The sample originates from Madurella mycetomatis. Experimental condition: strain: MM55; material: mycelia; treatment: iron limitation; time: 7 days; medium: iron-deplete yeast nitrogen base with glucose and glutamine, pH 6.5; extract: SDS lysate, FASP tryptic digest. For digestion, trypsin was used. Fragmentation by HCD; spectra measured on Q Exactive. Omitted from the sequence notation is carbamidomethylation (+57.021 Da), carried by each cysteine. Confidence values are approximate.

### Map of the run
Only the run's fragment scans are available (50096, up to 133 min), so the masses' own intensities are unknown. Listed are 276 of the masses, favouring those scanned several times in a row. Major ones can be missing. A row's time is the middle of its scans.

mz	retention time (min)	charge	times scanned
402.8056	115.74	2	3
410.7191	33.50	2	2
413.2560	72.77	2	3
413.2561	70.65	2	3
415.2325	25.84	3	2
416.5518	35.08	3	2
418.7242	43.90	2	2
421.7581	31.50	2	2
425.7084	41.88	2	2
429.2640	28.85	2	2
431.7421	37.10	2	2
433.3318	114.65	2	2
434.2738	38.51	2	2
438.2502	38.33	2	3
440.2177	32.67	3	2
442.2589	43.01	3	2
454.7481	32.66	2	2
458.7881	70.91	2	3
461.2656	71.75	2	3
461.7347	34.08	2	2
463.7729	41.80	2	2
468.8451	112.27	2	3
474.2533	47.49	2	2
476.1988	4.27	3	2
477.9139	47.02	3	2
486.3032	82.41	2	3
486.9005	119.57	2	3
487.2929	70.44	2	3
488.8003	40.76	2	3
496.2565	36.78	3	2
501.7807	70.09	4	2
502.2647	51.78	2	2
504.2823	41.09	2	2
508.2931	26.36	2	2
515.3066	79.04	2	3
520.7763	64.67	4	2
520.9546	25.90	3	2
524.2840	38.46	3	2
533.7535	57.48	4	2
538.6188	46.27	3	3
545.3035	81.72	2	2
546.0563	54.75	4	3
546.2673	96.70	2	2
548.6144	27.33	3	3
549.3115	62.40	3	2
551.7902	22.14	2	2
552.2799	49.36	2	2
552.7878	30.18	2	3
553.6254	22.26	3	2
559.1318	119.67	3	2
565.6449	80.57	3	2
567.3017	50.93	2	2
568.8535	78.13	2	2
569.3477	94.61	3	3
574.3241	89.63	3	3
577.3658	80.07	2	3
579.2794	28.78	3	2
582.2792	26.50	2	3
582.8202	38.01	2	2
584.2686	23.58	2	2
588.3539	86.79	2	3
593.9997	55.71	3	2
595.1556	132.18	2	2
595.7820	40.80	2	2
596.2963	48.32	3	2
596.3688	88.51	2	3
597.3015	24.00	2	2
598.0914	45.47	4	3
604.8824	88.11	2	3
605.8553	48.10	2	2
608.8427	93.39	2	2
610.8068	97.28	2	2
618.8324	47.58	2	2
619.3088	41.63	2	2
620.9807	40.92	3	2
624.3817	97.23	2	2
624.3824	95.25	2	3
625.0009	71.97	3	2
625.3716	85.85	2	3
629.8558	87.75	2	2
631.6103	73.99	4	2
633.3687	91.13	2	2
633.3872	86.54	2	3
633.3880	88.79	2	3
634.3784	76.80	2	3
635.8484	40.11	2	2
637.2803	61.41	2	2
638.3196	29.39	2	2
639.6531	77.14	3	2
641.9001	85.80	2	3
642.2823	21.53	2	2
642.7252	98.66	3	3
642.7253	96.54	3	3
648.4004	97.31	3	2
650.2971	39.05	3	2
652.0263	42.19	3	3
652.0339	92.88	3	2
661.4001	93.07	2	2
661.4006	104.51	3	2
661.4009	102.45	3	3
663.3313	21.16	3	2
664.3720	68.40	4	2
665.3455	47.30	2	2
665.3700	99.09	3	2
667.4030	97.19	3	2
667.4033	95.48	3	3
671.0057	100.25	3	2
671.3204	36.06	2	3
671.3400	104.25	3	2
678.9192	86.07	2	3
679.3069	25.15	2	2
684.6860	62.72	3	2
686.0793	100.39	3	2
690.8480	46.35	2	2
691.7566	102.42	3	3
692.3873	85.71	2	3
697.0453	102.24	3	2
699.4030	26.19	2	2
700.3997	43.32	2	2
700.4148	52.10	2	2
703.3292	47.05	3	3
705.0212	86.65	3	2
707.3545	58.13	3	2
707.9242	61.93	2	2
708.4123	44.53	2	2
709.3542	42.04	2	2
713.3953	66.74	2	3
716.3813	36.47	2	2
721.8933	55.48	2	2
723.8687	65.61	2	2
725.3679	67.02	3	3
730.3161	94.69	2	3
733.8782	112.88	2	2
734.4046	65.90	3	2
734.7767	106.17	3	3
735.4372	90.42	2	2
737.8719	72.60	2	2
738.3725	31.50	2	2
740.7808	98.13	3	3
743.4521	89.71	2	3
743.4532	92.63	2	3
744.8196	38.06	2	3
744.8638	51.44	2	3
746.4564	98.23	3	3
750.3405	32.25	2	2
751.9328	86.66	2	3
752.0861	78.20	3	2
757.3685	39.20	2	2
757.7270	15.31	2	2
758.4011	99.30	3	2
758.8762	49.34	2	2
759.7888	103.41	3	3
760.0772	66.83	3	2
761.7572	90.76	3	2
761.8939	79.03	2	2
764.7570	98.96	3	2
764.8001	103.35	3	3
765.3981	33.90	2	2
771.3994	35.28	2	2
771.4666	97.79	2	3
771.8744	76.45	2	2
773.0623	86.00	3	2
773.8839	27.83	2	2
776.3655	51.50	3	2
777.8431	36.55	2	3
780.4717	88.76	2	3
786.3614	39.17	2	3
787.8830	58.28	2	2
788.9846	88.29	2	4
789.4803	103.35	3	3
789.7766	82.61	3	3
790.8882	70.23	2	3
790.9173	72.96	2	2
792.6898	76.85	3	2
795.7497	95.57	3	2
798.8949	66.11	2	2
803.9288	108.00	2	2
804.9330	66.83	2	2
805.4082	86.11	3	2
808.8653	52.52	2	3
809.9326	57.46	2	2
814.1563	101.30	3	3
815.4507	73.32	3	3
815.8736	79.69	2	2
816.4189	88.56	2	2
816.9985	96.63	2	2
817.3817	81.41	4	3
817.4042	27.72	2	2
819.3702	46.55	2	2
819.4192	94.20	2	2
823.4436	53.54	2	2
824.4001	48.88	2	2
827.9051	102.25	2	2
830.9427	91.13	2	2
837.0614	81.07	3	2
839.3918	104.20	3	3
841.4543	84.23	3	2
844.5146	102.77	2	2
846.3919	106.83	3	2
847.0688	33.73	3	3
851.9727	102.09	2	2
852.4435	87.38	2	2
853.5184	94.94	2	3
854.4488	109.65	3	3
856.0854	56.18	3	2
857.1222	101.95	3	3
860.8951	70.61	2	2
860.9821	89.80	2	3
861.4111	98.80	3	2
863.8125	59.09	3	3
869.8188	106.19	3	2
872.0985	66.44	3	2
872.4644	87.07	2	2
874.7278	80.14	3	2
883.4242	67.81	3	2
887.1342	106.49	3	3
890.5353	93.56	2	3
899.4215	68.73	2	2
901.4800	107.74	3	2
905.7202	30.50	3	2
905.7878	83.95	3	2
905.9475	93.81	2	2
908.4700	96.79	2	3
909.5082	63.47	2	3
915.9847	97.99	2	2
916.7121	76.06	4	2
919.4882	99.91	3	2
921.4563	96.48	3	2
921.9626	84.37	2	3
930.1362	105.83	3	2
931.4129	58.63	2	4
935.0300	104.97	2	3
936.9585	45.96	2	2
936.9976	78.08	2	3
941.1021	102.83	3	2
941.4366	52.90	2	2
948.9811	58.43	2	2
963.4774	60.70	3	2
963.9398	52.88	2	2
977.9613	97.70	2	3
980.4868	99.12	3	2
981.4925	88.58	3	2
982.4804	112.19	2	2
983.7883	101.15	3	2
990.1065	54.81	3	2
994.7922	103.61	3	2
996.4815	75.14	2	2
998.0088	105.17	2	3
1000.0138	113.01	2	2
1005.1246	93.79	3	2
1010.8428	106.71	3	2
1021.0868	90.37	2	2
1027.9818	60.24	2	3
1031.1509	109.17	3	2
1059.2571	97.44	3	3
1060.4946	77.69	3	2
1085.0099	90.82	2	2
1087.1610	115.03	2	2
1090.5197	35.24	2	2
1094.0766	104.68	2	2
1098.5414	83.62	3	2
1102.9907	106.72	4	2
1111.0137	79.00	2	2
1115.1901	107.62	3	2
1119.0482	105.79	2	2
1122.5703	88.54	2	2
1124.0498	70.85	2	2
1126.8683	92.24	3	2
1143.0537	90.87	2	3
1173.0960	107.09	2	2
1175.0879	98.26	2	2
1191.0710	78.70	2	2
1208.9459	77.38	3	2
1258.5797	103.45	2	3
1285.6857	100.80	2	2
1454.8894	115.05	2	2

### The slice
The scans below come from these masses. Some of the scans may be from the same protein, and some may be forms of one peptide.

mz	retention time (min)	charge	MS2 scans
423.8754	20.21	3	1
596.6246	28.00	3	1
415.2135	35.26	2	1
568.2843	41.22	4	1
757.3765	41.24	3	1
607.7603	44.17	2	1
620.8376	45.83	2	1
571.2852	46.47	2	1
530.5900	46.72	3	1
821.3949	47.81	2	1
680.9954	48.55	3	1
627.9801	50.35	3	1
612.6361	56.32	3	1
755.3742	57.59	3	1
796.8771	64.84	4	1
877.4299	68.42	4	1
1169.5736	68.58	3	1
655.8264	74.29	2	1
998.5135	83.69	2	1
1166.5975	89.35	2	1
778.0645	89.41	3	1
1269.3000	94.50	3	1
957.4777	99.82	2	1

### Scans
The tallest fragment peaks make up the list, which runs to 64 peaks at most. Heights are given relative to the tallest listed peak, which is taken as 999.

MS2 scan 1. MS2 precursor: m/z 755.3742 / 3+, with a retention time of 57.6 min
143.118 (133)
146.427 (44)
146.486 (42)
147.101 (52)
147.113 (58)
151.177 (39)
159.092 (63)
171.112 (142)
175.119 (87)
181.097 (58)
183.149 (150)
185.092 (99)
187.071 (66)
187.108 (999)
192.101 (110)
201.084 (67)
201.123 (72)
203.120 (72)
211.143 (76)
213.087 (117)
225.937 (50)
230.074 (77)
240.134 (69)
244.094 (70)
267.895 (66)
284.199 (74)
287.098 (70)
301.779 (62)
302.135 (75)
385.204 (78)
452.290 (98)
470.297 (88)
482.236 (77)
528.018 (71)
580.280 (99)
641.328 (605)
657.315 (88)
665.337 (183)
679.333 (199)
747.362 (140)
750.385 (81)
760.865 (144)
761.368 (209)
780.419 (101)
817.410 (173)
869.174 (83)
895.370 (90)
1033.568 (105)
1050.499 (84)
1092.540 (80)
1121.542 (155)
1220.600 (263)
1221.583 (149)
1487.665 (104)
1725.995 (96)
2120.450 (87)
Peptide call: GIVDQLHSQNQHYIVMVDPA
Conf.: probable, 90%
Source protein: Probable alpha/beta-glucosidase agdC (MMYC01_206961, A0A175VXC6)
Peak assignments:
* 187.108 = y2
* 302.135 = y3
* 171.112 = b2
* 385.204 = b4
* 1092.540 = b10
* 1220.600 = b11
* 679.333 = b12^2+
* 760.865 = b13^2+
* 817.410 = b14^2+
* 143.118 = a2
* 761.368 = b13^2+ isotope

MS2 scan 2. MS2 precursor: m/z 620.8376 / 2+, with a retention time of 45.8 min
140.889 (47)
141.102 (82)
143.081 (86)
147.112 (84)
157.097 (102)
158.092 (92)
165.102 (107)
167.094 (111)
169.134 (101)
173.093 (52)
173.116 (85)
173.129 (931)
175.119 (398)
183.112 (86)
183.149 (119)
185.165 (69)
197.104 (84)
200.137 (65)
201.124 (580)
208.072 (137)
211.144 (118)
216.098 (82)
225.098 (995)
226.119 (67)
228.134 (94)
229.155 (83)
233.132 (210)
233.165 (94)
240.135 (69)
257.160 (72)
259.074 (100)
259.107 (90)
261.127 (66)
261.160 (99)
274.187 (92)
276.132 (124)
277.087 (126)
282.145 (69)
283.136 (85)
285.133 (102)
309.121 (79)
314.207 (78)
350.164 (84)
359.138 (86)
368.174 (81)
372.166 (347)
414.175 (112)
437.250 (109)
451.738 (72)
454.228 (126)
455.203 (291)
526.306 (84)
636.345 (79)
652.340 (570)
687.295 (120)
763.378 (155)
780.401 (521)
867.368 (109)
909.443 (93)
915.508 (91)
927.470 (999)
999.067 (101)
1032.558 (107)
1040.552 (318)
Peptide call: SLIFQSQYVR
Conf.: secure, 99%
Source protein: Probable alpha/beta-glucosidase agdC (MMYC01_206961, A0A175VXC6)
Peak assignments:
* 175.119 = y1
* 274.187 = y2
* 437.250 = y3
* 652.340 = y5
* 780.401 = y6
* 927.470 = y7
* 1040.552 = y8
* 201.124 = b2
* 314.207 = b3
* 158.092 = y1-17
* 257.160 = y2-17
* 763.378 = y6-17
* 183.112 = b2-18
* 173.129 = a2
* 216.098 = int. QS
* 233.165 = int. IF-28
* 261.160 = int. IF
* 276.132 = int. FQ

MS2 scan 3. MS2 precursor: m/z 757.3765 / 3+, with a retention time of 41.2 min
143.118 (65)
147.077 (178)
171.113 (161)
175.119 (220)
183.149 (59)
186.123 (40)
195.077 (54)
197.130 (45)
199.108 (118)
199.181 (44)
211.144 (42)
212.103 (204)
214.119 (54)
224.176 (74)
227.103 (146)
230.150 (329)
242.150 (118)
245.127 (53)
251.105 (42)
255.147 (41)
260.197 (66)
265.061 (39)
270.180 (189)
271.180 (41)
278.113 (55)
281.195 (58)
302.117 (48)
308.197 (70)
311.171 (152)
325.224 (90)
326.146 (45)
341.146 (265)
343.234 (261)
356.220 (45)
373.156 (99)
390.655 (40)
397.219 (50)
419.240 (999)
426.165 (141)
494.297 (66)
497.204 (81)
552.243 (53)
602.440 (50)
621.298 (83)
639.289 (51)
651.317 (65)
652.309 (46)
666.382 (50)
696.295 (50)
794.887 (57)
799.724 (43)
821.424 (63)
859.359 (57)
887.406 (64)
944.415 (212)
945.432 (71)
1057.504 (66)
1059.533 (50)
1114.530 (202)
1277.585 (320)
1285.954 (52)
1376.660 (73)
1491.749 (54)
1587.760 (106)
Peptide call: TKLPENPNVYGLGEHSDPFR
Conf.: secure, 99%
Source protein: Probable alpha/beta-glucosidase agdC (MMYC01_206961, A0A175VXC6)
Peak assignments:
* 175.119 = y1
* 419.240 = y3
* 621.298 = y5
* 887.406 = y7
* 944.415 = y8
* 1057.504 = y9
* 1114.530 = y10
* 1277.585 = y11
* 1376.660 = y12
* 1587.760 = y14
* 230.150 = b2
* 343.234 = b3
* 325.224 = b3-18
* 143.118 = int. GL-28
* 171.113 = int. GL
* 183.149 = int. LP-28
* 186.123 = int. NV-28
* 199.108 = int. PE-28
* 211.144 = int. LP
* 212.103 = int. NP
* 214.119 = int. NV
* 227.103 = int. PE
* 245.127 = int. PF
* 311.171 = int. PNV
* 326.146 = int. NPN
* 341.146 = int. PEN
* 552.243 = int. PENPN

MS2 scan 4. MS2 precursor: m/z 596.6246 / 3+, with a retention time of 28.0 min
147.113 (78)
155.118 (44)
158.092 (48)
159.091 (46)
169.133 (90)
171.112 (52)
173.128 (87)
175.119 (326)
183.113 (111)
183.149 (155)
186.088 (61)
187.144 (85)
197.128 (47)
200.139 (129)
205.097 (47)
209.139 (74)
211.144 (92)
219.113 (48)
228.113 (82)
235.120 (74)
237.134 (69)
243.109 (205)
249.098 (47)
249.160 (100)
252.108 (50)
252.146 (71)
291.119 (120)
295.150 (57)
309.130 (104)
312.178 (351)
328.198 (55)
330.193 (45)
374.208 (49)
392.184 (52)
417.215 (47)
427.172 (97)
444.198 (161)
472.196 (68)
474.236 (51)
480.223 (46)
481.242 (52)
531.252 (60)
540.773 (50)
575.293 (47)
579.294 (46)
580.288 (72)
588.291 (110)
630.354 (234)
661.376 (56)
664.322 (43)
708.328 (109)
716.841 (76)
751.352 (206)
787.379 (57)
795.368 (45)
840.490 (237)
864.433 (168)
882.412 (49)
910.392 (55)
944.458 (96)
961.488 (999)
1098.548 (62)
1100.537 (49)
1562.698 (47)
Peptide call: GANLYGNHPIYFEHR
Conf.: secure, 99%
Source protein: Probable alpha/beta-glucosidase agdC (MMYC01_206961, A0A175VXC6)
Peak assignments:
* 175.119 = y1
* 312.178 = y2
* 588.291 = y4
* 751.352 = y5
* 864.433 = y6
* 961.488 = y7
* 1098.548 = y8
* 716.841 = y11^2+
* 243.109 = b3
* 158.092 = y1-17
* 295.150 = y2-17
* 944.458 = y7-17
* 540.773 = y8-18^2+
* 708.328 = y11-17^2+
* 183.149 = int. PI-28
* 186.088 = int. AN
* 211.144 = int. PI
* 235.120 = int. HP
* 252.108 = int. NH
* 309.130 = int. GNH
* 374.208 = int. PIY
* 472.196 = int. YGNH
* 787.379 = int. PIYFEH

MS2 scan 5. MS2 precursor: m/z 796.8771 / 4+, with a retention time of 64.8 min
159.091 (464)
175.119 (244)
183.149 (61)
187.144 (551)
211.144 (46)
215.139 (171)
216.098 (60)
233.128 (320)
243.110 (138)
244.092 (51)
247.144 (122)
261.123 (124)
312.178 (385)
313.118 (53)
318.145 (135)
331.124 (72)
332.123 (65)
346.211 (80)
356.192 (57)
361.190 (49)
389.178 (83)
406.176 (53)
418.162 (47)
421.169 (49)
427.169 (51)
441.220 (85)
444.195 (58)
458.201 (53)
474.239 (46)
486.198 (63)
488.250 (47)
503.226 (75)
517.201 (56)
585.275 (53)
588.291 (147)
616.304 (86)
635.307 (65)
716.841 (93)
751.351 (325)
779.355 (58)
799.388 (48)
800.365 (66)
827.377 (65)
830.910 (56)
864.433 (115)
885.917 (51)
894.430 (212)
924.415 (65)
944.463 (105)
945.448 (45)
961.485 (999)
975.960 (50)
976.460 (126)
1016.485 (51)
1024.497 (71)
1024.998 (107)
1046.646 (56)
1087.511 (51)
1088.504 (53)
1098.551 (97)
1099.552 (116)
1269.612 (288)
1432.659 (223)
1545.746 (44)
Compared with scan 4, the neutral mass is about 1396.63 Da heavier. Recurring here: that scan's y1, y2, y4, y5, y6, y7, y8 and y11^2+.
Peptide call: TLWSQDSFATPYGANLYGNHPIYFEHR
Conf.: secure, 99%
Source protein: Probable alpha/beta-glucosidase agdC (MMYC01_206961, A0A175VXC6)
Peak assignments:
* 175.119 = y1
* 312.178 = y2
* 441.220 = y3
* 588.291 = y4
* 751.351 = y5
* 864.433 = y6
* 961.485 = y7
* 1098.551 = y8
* 1269.612 = y10
* 635.307 = y10^2+
* 1432.659 = y11
* 716.841 = y11^2+
* 1545.746 = y12
* 894.430 = y15^2+
* 975.960 = y16^2+
* 1024.497 = y17^2+
* 215.139 = b2
* 488.250 = b4
* 616.304 = b5
* 944.463 = y7-17
* 885.917 = y15-17^2+
* 800.365 = b7-18
* 187.144 = a2
* 183.149 = int. PI-28
* 211.144 = int. PI
* 216.098 = int. SQ
* 233.128 = int. PY-28
* 243.110 = int. GAN
* 244.092 = int. QD
* 261.123 = int. PY
* 318.145 = int. PYG
* 331.124 = int. SQD
* 356.192 = int. GANL
* 421.169 = int. DSFA
* 503.226 = int. PYGAN
* 517.201 = int. WSQD
* 159.091 = W immonium
* 1024.998 = y17^2+ isotope
* 1099.552 = y8 isotope

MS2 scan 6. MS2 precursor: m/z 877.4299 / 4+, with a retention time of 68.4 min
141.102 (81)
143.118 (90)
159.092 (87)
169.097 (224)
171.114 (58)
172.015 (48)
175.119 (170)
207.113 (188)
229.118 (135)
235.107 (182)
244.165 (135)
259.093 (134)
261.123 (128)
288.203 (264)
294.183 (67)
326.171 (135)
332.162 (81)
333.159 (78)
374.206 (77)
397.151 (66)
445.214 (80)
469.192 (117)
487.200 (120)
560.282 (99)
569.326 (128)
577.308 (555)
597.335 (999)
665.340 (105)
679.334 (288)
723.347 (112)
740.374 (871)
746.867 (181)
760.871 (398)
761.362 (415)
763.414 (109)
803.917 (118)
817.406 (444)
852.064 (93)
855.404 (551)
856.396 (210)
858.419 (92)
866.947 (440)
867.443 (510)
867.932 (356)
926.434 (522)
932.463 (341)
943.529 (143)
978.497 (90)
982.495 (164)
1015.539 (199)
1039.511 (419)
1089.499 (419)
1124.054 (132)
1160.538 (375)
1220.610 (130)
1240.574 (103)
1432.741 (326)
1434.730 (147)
Peptide call: GIVDQLHSQNQHYIVMVDPAVAYADYPAYAR at M+2
Conf.: secure, 99%
Source protein: Probable alpha/beta-glucosidase agdC (MMYC01_206961, A0A175VXC6)
Peak assignments:
* 175.119 = y1
* 577.308 = y5
* 740.374 = y6
* 855.404 = y7
* 926.434 = y8
* 1089.499 = y9
* 1160.538 = y10
* 171.114 = b2
* 763.414 = b7
* 978.497 = b9
* 1220.610 = b11
* 679.334 = b12^2+
* 760.871 = b13^2+
* 817.406 = b14^2+
* 866.947 = b15^2+
* 932.463 = b16^2+
* 1039.511 = b18^2+
* 560.282 = y5-17
* 723.347 = y6-17
* 858.419 = b15-17^2+
* 143.118 = a2
* 141.102 = int. PA-28
* 169.097 = int. PA
* 207.113 = int. AY-28
* 235.107 = int. AY
* 261.123 = int. YP
* 332.162 = int. YPA
* 445.214 = int. VMVD
* 867.443 = b15^2+ isotope

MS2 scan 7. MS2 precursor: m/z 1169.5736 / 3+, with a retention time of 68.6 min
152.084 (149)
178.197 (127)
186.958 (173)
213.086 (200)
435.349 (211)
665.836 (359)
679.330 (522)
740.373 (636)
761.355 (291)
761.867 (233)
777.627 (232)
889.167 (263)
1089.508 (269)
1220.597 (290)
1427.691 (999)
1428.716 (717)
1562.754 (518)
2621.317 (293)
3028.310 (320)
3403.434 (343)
Peptide call: GIVDQLHSQNQHYIVMVDPAVAYADYPAYAR at M+2
Conf.: uncertain, 60%
Source protein: Probable alpha/beta-glucosidase agdC (MMYC01_206961, A0A175VXC6), if the peptide is right
Peak assignments:
* 740.373 = y6
* 1089.508 = y9
* 665.836 = y12^2+
* 1427.691 = y13
* 1220.597 = b11
* 679.330 = b12^2+
* 213.086 = int. DP

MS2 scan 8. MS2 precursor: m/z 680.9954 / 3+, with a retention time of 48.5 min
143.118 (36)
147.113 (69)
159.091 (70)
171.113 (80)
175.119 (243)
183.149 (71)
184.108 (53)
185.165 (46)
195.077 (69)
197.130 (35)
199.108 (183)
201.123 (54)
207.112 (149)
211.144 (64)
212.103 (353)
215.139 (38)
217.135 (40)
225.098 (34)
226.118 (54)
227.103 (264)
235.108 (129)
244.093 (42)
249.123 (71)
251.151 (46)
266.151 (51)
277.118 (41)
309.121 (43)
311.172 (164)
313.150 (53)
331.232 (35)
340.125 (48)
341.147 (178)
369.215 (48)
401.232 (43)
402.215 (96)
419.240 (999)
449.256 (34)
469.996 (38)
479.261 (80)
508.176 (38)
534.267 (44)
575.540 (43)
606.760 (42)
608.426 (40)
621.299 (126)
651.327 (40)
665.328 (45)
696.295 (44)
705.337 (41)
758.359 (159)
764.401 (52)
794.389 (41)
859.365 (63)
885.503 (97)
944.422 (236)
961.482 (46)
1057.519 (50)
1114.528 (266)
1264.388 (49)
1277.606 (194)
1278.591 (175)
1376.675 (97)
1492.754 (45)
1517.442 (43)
Compared with scan 3, this peptide measures about 229.14 Da lighter. The peaks in common include scan 3's y1, y3, y5, y8, y10 and y12.
Peptide call: LPENPNVYGLGEHSDPFR
Conf.: secure, 99%
Source protein: Probable alpha/beta-glucosidase agdC (MMYC01_206961, A0A175VXC6)
Peak assignments:
* 175.119 = y1
* 419.240 = y3
* 534.267 = y4
* 621.299 = y5
* 758.359 = y6
* 944.422 = y8
* 1114.528 = y10
* 1376.675 = y12
* 794.389 = y14^2+
* 211.144 = b2
* 665.328 = b6
* 764.401 = b7
* 401.232 = y3-18
* 402.215 = y3-17
* 183.149 = a2
* 143.118 = int. GL-28
* 171.113 = int. GL
* 184.108 = int. NP-28
* 199.108 = int. PE-28
* 212.103 = int. NP
* 225.098 = int. HS
* 227.103 = int. PE
* 244.093 = int. EN
* 311.172 = int. PNV
* 340.125 = int. HSD
* 341.147 = int. PEN

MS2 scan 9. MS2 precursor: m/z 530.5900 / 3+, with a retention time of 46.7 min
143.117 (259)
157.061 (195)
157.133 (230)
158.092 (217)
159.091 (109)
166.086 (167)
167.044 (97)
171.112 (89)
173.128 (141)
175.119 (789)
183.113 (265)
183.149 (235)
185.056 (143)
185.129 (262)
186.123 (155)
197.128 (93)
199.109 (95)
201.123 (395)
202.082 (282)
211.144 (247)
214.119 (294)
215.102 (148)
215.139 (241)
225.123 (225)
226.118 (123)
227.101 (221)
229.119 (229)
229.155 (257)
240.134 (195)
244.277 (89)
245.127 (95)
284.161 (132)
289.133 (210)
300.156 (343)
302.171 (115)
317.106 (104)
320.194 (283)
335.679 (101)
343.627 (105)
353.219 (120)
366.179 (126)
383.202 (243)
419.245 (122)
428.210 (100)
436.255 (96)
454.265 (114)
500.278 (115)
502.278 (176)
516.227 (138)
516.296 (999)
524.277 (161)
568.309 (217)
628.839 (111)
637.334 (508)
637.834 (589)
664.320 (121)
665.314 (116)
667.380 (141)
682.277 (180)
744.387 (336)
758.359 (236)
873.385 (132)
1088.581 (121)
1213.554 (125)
Peptide call: SNDPERFPMPLMR
Conf.: secure, 99%
Source protein: Probable alpha/beta-glucosidase agdC (MMYC01_206961, A0A175VXC6)
Peak assignments:
* 175.119 = y1
* 419.245 = y3
* 516.296 = y4
* 744.387 = y6
* 524.277 = y8^2+
* 637.334 = y10^2+
* 202.082 = b2
* 317.106 = b3
* 158.092 = y1-17
* 289.133 = y2-17
* 185.056 = b2-17
* 682.277 = b6-17
* 383.202 = int. PER
* 637.834 = y10^2+ isotope

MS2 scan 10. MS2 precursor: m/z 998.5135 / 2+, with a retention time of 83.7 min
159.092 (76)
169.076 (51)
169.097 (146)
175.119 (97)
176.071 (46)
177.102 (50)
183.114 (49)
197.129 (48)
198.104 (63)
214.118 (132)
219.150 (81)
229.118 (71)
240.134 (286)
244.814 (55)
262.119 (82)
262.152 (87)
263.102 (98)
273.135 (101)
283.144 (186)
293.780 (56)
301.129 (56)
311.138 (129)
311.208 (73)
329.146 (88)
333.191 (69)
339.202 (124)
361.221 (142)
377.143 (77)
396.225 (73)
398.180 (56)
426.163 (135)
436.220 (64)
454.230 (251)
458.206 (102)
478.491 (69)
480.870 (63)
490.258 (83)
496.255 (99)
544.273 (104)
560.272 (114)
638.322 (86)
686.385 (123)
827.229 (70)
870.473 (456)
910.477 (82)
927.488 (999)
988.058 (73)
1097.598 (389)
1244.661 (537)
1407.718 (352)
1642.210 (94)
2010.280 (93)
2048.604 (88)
Peptide call: GGVLDFYFVAGPSPVEVSR
Conf.: secure, 98%
Source protein: Probable alpha/beta-glucosidase agdC (MMYC01_206961, A0A175VXC6)
Peak assignments:
* 175.119 = y1
* 262.152 = y2
* 361.221 = y3
* 490.258 = y4
* 686.385 = y6
* 870.473 = y8
* 927.488 = y9
* 1097.598 = y11
* 1244.661 = y12
* 214.118 = b3
* 1407.718 = b14
* 910.477 = y9-17
* 197.129 = int. PV
* 229.118 = int. LD
* 263.102 = int. DF
* 283.144 = int. FY-28
* 311.138 = int. FY
* 458.206 = int. FYF

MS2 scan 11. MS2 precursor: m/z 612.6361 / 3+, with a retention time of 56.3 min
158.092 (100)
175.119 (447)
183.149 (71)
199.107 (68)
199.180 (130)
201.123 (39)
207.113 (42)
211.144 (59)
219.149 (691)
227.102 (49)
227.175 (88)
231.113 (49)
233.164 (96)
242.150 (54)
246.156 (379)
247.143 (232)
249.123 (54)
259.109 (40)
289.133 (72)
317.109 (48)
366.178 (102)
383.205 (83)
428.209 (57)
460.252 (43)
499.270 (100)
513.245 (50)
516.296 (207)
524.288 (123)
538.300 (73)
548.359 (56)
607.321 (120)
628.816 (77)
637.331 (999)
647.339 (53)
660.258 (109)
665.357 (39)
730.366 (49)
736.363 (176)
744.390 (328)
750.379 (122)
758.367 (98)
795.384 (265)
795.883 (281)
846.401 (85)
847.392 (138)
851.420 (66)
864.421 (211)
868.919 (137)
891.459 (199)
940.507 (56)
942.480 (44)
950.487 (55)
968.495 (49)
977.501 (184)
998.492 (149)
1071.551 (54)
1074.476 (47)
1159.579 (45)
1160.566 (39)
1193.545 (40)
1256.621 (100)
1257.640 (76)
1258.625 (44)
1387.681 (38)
Against scan 9, this peptide measures about 246.14 Da heavier. Recurring here: that scan's y1, y4, y6, y8^2+ and y10^2+.
Peptide call: VFSNDPERFPMPLMR
Conf.: secure, 99%
Source protein: Probable alpha/beta-glucosidase agdC (MMYC01_206961, A0A175VXC6)
Peak assignments:
* 175.119 = y1
* 516.296 = y4
* 647.339 = y5
* 744.390 = y6
* 891.459 = y7
* 524.288 = y8^2+
* 637.331 = y10^2+
* 795.384 = y13^2+
* 868.919 = y14^2+
* 247.143 = b2
* 158.092 = y1-17
* 289.133 = y2-17
* 499.270 = y4-17
* 1159.579 = y9-17
* 1256.621 = y10-17
* 628.816 = y10-17^2+
* 219.149 = a2
* 183.149 = int. PL-28
* 199.107 = int. PE-28
* 211.144 = int. PL
* 227.102 = int. PE
* 317.109 = int. SND
* 383.205 = int. PER
* 758.367 = int. PERFPM
* 795.883 = y13^2+ isotope

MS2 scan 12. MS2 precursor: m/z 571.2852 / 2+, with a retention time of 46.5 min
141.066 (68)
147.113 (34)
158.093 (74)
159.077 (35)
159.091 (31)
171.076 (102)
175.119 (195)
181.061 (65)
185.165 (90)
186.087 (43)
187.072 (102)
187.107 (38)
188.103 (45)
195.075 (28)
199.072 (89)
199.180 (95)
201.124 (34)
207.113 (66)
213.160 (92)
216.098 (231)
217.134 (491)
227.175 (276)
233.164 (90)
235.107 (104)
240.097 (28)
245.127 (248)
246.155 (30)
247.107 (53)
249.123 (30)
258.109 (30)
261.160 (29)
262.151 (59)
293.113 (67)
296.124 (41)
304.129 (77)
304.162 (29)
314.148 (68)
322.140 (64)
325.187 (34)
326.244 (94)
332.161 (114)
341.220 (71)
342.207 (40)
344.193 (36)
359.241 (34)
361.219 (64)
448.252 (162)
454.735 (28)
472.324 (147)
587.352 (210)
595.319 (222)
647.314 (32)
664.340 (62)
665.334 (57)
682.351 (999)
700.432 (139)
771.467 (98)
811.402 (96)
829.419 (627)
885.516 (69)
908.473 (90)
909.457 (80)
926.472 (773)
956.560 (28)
Peptide call: TNPFSFSVSR
Conf.: secure, 99%
Source protein: Probable alpha/beta-glucosidase agdC (MMYC01_206961, A0A175VXC6)
Peak assignments:
* 175.119 = y1
* 262.151 = y2
* 361.219 = y3
* 448.252 = y4
* 595.319 = y5
* 682.351 = y6
* 829.419 = y7
* 926.472 = y8
* 216.098 = b2
* 158.093 = y1-17
* 245.127 = y2-17
* 344.193 = y3-17
* 664.340 = y6-18
* 811.402 = y7-18
* 454.735 = y8-18^2+
* 199.072 = b2-17
* 296.124 = b3-17
* 188.103 = a2
* 187.107 = int. SV
* 207.113 = int. FS-28
* 235.107 = int. FS
* 304.129 = int. SFS-18
* 314.148 = int. PFS-18
* 322.140 = int. SFS
* 332.161 = int. PFS
Apparently also in the isolation window: ADANAIDLIAR/2 at m/z 571.81, with b2 187.072, y2 246.155, b3 258.109, y3 359.241, y4 472.324, y5 587.352, y6 700.432, y7 771.467, y8 885.516

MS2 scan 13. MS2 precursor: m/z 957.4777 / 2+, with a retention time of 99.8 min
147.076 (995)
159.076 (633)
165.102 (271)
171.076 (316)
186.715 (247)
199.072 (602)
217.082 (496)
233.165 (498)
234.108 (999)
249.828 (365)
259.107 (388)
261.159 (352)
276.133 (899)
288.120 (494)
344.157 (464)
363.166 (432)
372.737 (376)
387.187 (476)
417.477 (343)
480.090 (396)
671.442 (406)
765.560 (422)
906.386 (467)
Peptide call: TGEVLFDTSAASLIFQSQ
Conf.: probable, 90%
Source protein: Probable alpha/beta-glucosidase agdC (MMYC01_206961, A0A175VXC6)
Peak assignments:
* 147.076 = y1
* 234.108 = y2
* 159.076 = b2
* 288.120 = b3
* 387.187 = b4
* 217.082 = y2-17
* 344.157 = y3-18
* 233.165 = int. LF-28
* 261.159 = int. LF
* 276.133 = int. FQ
* 363.166 = int. FQS

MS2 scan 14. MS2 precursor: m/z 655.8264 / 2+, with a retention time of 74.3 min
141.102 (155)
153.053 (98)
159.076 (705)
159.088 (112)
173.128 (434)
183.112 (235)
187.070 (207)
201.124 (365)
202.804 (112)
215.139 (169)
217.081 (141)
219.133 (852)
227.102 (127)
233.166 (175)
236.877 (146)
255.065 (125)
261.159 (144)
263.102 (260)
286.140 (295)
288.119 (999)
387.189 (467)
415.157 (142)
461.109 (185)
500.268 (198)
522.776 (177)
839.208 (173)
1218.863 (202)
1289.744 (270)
Compared with scan 13, this peptide measures about 603.30 Da lighter. Recurring here: that scan's b2, b3 and b4.
Peptide call: TGEVLFDTSAASL
Conf.: probable, 90%
Source protein: Probable alpha/beta-glucosidase agdC (MMYC01_206961, A0A175VXC6)
Peak assignments:
* 219.133 = y2
* 159.076 = b2
* 288.119 = b3
* 387.189 = b4
* 500.268 = b5
* 201.124 = y2-18
* 187.070 = int. GE
* 217.081 = int. DT
* 233.166 = int. LF-28
* 261.159 = int. LF
* 263.102 = int. FD
* 286.140 = int. GEV

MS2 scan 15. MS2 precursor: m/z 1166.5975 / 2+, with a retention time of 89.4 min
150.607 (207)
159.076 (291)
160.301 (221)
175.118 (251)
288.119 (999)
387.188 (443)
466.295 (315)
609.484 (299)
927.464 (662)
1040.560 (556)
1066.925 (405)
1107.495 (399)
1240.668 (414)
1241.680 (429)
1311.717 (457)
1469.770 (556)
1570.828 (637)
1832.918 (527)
Against scan 13, this peptide measures about 418.24 Da heavier. Shared peaks include scan 13's b2, b3 and b4.
Peptide call: TGEVLFDTSAASLIFQSQYVR
Conf.: secure, 99%
Source protein: Probable alpha/beta-glucosidase agdC (MMYC01_206961, A0A175VXC6)
Peak assignments:
* 175.118 = y1
* 927.464 = y7
* 1040.560 = y8
* 1240.668 = y10
* 1311.717 = y11
* 1469.770 = y13
* 1570.828 = y14
* 1832.918 = y16
* 159.076 = b2
* 288.119 = b3
* 387.188 = b4
* 1241.680 = y10 isotope

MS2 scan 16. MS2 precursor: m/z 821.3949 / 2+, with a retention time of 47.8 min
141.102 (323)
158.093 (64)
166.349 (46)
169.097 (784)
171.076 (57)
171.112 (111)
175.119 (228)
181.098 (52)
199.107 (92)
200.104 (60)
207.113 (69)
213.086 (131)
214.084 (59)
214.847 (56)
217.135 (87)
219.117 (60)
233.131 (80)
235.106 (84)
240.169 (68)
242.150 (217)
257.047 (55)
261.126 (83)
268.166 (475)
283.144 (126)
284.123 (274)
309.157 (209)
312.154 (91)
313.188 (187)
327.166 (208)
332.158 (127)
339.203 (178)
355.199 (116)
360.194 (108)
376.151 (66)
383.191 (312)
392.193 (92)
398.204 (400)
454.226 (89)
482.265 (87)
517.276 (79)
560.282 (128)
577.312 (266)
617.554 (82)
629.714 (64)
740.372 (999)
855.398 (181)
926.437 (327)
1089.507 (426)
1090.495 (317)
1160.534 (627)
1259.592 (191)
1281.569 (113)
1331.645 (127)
Peptide call: VDPAVAYADYPAYAR
Conf.: secure, 99%
Source protein: Probable alpha/beta-glucosidase agdC (MMYC01_206961, A0A175VXC6)
Peak assignments:
* 175.119 = y1
* 577.312 = y5
* 740.372 = y6
* 855.398 = y7
* 926.437 = y8
* 1089.507 = y9
* 1160.534 = y10
* 1259.592 = y11
* 312.154 = b3
* 383.191 = b4
* 482.265 = b5
* 158.093 = y1-17
* 392.193 = y3-17
* 560.282 = y5-17
* 355.199 = a4
* 141.102 = int. PA-28
* 169.097 = int. PA
* 171.112 = int. AV
* 207.113 = int. AY-28
* 213.086 = int. DP
* 235.106 = int. AY
* 242.150 = int. AVA
* 268.166 = int. PAV
* 284.123 = int. DPA
* 332.158 = int. YPA
* 339.203 = int. PAVA
* 376.151 = int. DYP

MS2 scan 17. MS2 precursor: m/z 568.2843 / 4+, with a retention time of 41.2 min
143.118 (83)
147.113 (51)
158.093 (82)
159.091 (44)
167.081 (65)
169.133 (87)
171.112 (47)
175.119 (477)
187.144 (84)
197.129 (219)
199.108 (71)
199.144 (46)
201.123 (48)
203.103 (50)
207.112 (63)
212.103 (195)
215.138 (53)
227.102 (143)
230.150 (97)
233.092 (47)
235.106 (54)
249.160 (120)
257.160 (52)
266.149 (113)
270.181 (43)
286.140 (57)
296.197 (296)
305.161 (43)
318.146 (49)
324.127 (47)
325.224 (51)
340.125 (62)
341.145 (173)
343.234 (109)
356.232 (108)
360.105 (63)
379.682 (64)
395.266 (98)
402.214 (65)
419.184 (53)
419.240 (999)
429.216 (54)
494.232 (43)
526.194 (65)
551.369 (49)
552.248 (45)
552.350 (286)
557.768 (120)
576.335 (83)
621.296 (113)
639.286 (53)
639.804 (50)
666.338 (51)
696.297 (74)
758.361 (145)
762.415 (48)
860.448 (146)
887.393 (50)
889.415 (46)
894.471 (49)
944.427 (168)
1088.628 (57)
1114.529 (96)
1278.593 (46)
The same neutral mass as scan 3, at another charge and at about the same time. The peaks in common include scan 3's b2, b3, y1, y3, y5, y7, y8 and y10.
Peptide call: TKLPENPNVYGLGEHSDPFR
Conf.: secure, 99%
Source protein: Probable alpha/beta-glucosidase agdC (MMYC01_206961, A0A175VXC6)
Peak assignments:
* 175.119 = y1
* 419.240 = y3
* 621.296 = y5
* 758.361 = y6
* 379.682 = y6^2+
* 887.393 = y7
* 944.427 = y8
* 1114.529 = y10
* 557.768 = y10^2+
* 230.150 = b2
* 343.234 = b3
* 894.471 = b8
* 158.093 = y1-17
* 305.161 = y2-17
* 402.214 = y3-17
* 325.224 = b3-18
* 762.415 = b7-18
* 143.118 = int. GL-28
* 171.112 = int. GL
* 199.108 = int. PE-28
* 212.103 = int. NP
* 227.102 = int. PE
* 340.125 = int. HSD
* 341.145 = int. PEN

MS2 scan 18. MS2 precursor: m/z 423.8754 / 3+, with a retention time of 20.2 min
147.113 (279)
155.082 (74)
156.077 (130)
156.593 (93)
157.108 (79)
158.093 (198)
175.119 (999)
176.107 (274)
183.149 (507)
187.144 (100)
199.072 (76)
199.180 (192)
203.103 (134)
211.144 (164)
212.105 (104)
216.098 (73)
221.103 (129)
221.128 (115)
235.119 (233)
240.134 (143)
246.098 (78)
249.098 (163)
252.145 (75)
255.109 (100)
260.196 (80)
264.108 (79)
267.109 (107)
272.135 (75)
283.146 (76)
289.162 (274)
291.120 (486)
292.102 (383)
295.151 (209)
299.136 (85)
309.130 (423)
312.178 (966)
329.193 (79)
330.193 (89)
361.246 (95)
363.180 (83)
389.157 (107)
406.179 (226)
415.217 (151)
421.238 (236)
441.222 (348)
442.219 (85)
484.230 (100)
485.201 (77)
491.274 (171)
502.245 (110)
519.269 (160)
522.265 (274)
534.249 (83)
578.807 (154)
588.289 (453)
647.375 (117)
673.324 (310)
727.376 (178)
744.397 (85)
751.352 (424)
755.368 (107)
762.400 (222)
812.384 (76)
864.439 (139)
Compared with scan 4, this peptide measures about 518.25 Da lighter. Shared peaks include scan 4's y1, y2, y4, y5 and y6.
Peptide call: GNHPIYFEHR
Conf.: secure, 99%
Source protein: Probable alpha/beta-glucosidase agdC (MMYC01_206961, A0A175VXC6)
Peak assignments:
* 175.119 = y1
* 312.178 = y2
* 156.593 = y2^2+
* 441.222 = y3
* 588.289 = y4
* 751.352 = y5
* 864.439 = y6
* 309.130 = b3
* 406.179 = b4
* 519.269 = b5
* 157.108 = y1-18
* 158.093 = y1-17
* 295.151 = y2-17
* 291.120 = b3-18
* 292.102 = b3-17
* 389.157 = b4-17
* 502.245 = b5-17
* 491.274 = a5
* 183.149 = int. PI-28
* 211.144 = int. PI
* 235.119 = int. HP
* 249.098 = int. EH-18
* 267.109 = int. EH

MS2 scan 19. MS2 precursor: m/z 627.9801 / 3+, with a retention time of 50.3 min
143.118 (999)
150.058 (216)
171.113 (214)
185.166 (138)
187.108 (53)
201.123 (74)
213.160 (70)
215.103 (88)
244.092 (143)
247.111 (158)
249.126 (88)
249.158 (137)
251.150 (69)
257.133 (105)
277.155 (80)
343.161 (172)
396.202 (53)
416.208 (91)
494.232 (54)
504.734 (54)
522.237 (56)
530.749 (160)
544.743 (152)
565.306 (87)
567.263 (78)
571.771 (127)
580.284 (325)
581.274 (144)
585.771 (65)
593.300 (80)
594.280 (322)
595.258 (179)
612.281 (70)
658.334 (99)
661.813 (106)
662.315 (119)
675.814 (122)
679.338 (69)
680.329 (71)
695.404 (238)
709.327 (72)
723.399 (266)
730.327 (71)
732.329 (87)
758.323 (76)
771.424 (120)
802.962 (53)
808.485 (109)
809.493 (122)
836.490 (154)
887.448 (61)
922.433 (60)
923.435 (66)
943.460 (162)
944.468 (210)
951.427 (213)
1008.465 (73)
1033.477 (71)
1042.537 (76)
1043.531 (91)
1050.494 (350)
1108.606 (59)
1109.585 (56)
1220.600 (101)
Relative to scan 1, this peptide measures about 382.18 Da lighter. Recurring here: scan 1's b2, b11 and b12^2+.
Peptide call: GIVDQLHSQNQHYIVM
Conf.: favoured, 70%
Source protein: Probable alpha/beta-glucosidase agdC (MMYC01_206961, A0A175VXC6), if the peptide is right
Peak assignments:
* 150.058 = y1
* 249.126 = y2
* 171.113 = b2
* 1220.600 = b11
* 679.338 = b12^2+
* 143.118 = a2

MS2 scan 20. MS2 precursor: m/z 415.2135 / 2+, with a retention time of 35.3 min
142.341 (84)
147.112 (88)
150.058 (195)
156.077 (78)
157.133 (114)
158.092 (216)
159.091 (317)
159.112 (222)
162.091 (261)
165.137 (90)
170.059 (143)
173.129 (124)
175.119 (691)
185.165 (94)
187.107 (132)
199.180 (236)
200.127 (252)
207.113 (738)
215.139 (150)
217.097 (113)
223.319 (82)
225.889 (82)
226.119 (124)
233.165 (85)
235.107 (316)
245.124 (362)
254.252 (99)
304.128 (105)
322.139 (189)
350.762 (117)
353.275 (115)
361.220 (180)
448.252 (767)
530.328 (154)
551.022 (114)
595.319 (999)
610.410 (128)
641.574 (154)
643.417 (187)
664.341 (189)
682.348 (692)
Relative to scan 12, the neutral mass is about 312.14 Da lighter. Recurring here: scan 12's y1, y3, y4, y5 and y6.
Peptide call: FSFSVSR
Conf.: secure, 99%
Source protein: Probable alpha/beta-glucosidase agdC (MMYC01_206961, A0A175VXC6)
Peak assignments:
* 175.119 = y1
* 361.220 = y3
* 448.252 = y4
* 595.319 = y5
* 682.348 = y6
* 235.107 = b2
* 158.092 = y1-17
* 245.124 = y2-17
* 664.341 = y6-18
* 217.097 = b2-18
* 207.113 = a2
* 159.112 = int. SV-28
* 187.107 = int. SV
* 304.128 = int. SFS-18
* 322.139 = int. SFS

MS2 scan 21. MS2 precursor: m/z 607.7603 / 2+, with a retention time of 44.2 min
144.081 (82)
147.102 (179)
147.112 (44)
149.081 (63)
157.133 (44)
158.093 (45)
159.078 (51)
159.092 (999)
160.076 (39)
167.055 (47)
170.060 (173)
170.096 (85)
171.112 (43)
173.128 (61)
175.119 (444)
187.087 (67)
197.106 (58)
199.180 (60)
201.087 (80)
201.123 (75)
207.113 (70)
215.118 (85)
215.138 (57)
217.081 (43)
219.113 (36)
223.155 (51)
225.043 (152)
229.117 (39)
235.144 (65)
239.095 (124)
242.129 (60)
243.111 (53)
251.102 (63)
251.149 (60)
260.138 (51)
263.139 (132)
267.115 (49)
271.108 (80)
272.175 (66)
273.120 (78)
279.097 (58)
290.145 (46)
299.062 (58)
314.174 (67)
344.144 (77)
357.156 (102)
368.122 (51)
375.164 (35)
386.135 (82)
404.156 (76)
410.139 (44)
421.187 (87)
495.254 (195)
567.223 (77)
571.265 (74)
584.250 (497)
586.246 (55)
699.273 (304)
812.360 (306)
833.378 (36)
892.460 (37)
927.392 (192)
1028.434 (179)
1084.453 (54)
Peptide call: WTDIDYMDR
Conf.: secure, 99%
Source protein: Probable alpha/beta-glucosidase agdC (MMYC01_206961, A0A175VXC6)
Peak assignments:
* 175.119 = y1
* 290.145 = y2
* 421.187 = y3
* 584.250 = y4
* 699.273 = y5
* 812.360 = y6
* 927.392 = y7
* 1028.434 = y8
* 158.093 = y1-17
* 273.120 = y2-17
* 404.156 = y3-17
* 567.223 = y4-17
* 260.138 = a2
* 375.164 = a3
* 201.123 = int. DI-28
* 217.081 = int. TD
* 229.117 = int. DI
* 251.102 = int. DY-28
* 279.097 = int. DY
* 344.144 = int. DID
* 410.139 = int. DYM
* 159.092 = W immonium

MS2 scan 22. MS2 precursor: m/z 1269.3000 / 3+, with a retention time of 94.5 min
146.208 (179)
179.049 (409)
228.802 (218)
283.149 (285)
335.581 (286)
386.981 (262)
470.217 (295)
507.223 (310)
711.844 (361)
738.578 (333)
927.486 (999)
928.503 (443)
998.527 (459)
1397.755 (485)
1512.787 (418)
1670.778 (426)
Peptide call: LDKEGPSGQYLEYNTLGGVLDFYFVAGPSPVEVSR at M+2
Conf.: uncertain, 60%
Source protein: Probable alpha/beta-glucosidase agdC (MMYC01_206961, A0A175VXC6), if the peptide is right
Peak assignments:
* 927.486 = y9
* 998.527 = y10

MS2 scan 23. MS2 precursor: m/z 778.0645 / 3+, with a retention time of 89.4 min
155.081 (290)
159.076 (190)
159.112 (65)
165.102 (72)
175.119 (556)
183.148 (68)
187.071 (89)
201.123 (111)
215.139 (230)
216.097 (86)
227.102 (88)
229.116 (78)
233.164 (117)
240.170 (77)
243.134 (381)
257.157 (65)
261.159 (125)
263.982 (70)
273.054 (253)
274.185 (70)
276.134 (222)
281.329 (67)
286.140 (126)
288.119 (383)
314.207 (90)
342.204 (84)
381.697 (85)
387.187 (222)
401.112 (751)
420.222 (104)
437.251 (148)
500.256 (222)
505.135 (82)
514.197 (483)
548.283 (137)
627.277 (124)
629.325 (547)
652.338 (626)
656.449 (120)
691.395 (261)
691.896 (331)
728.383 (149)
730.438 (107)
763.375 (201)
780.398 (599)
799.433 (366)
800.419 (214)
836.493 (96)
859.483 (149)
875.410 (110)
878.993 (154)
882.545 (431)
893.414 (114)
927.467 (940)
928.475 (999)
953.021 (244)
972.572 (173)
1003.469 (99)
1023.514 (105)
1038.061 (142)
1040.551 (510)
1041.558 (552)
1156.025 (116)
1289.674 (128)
Same neutral mass as scan 15, in a different charge state and at about the same time. The peaks in common include scan 15's b2, b3, b4, y1, y7 and y8.
Peptide call: TGEVLFDTSAASLIFQSQYVR
Conf.: secure, 99%
Source protein: Probable alpha/beta-glucosidase agdC (MMYC01_206961, A0A175VXC6)
Peak assignments:
* 175.119 = y1
* 274.185 = y2
* 437.251 = y3
* 652.338 = y5
* 780.398 = y6
* 927.467 = y7
* 1040.551 = y8
* 159.076 = b2
* 288.119 = b3
* 387.187 = b4
* 257.157 = y2-17
* 420.222 = y3-17
* 548.283 = y4-17
* 763.375 = y6-17
* 381.697 = y6-18^2+
* 629.325 = b6-18
* 1003.469 = b10-18
* 286.140 = int. GEV
* 314.207 = int. SLI
* 342.204 = int. EVL
* 928.475 = y7 isotope
* 1041.558 = y8 isotope

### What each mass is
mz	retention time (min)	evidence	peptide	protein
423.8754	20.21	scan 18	GNHPIYFEHR	Probable alpha/beta-glucosidase agdC (A0A175VXC6)
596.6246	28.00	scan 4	GANLYGNHPIYFEHR	Probable alpha/beta-glucosidase agdC (A0A175VXC6)
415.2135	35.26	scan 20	FSFSVSR	Probable alpha/beta-glucosidase agdC (A0A175VXC6)
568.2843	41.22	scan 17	TKLPENPNVYGLGEHSDPFR	Probable alpha/beta-glucosidase agdC (A0A175VXC6)
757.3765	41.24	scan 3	TKLPENPNVYGLGEHSDPFR	Probable alpha/beta-glucosidase agdC (A0A175VXC6)
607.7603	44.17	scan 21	WTDIDYMDR	Probable alpha/beta-glucosidase agdC (A0A175VXC6)
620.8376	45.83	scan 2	SLIFQSQYVR	Probable alpha/beta-glucosidase agdC (A0A175VXC6)
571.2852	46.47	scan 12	TNPFSFSVSR	Probable alpha/beta-glucosidase agdC (A0A175VXC6)
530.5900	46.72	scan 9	SNDPERFPMPLMR	Probable alpha/beta-glucosidase agdC (A0A175VXC6)
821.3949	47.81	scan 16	VDPAVAYADYPAYAR	Probable alpha/beta-glucosidase agdC (A0A175VXC6)
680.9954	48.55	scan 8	LPENPNVYGLGEHSDPFR	Probable alpha/beta-glucosidase agdC (A0A175VXC6)
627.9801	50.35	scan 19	GIVDQLHSQNQHYIVM (uncertain)	Probable alpha/beta-glucosidase agdC (A0A175VXC6), if the peptide is right
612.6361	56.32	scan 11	VFSNDPERFPMPLMR	Probable alpha/beta-glucosidase agdC (A0A175VXC6)
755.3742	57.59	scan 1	GIVDQLHSQNQHYIVMVDPA	Probable alpha/beta-glucosidase agdC (A0A175VXC6)
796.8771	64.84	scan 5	TLWSQDSFATPYGANLYGNHPIYFEHR	Probable alpha/beta-glucosidase agdC (A0A175VXC6)
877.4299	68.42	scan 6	GIVDQLHSQNQHYIVMVDPAVAYADYPAYAR at M+2	Probable alpha/beta-glucosidase agdC (A0A175VXC6)
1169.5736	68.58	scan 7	GIVDQLHSQNQHYIVMVDPAVAYADYPAYAR at M+2 (uncertain)	Probable alpha/beta-glucosidase agdC (A0A175VXC6), if the peptide is right
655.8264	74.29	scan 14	TGEVLFDTSAASL	Probable alpha/beta-glucosidase agdC (A0A175VXC6)
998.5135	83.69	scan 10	GGVLDFYFVAGPSPVEVSR	Probable alpha/beta-glucosidase agdC (A0A175VXC6)
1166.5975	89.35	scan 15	TGEVLFDTSAASLIFQSQYVR	Probable alpha/beta-glucosidase agdC (A0A175VXC6)
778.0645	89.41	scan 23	TGEVLFDTSAASLIFQSQYVR	Probable alpha/beta-glucosidase agdC (A0A175VXC6)
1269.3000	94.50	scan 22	LDKEGPSGQYLEYNTLGGVLDFYFVAGPSPVEVSR at M+2 (uncertain)	Probable alpha/beta-glucosidase agdC (A0A175VXC6), if the peptide is right
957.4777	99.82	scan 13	TGEVLFDTSAASLIFQSQ	Probable alpha/beta-glucosidase agdC (A0A175VXC6)

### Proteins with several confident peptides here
- Scans 1, 2, 3, 4, 5, 6, 8, 9, 10, 11, 12, 13, 14, 15, 16, 17, 18, 20, 21 and 23: 18 peptides of Probable alpha/beta-glucosidase agdC (MMYC01_206961, A0A175VXC6). These scans cover residues 119-128, 131-151, 154-173, 182-208, 243-261, 311-319 and 322-367 of its 889 residues. Scans 7, 19 and 22 may belong here too.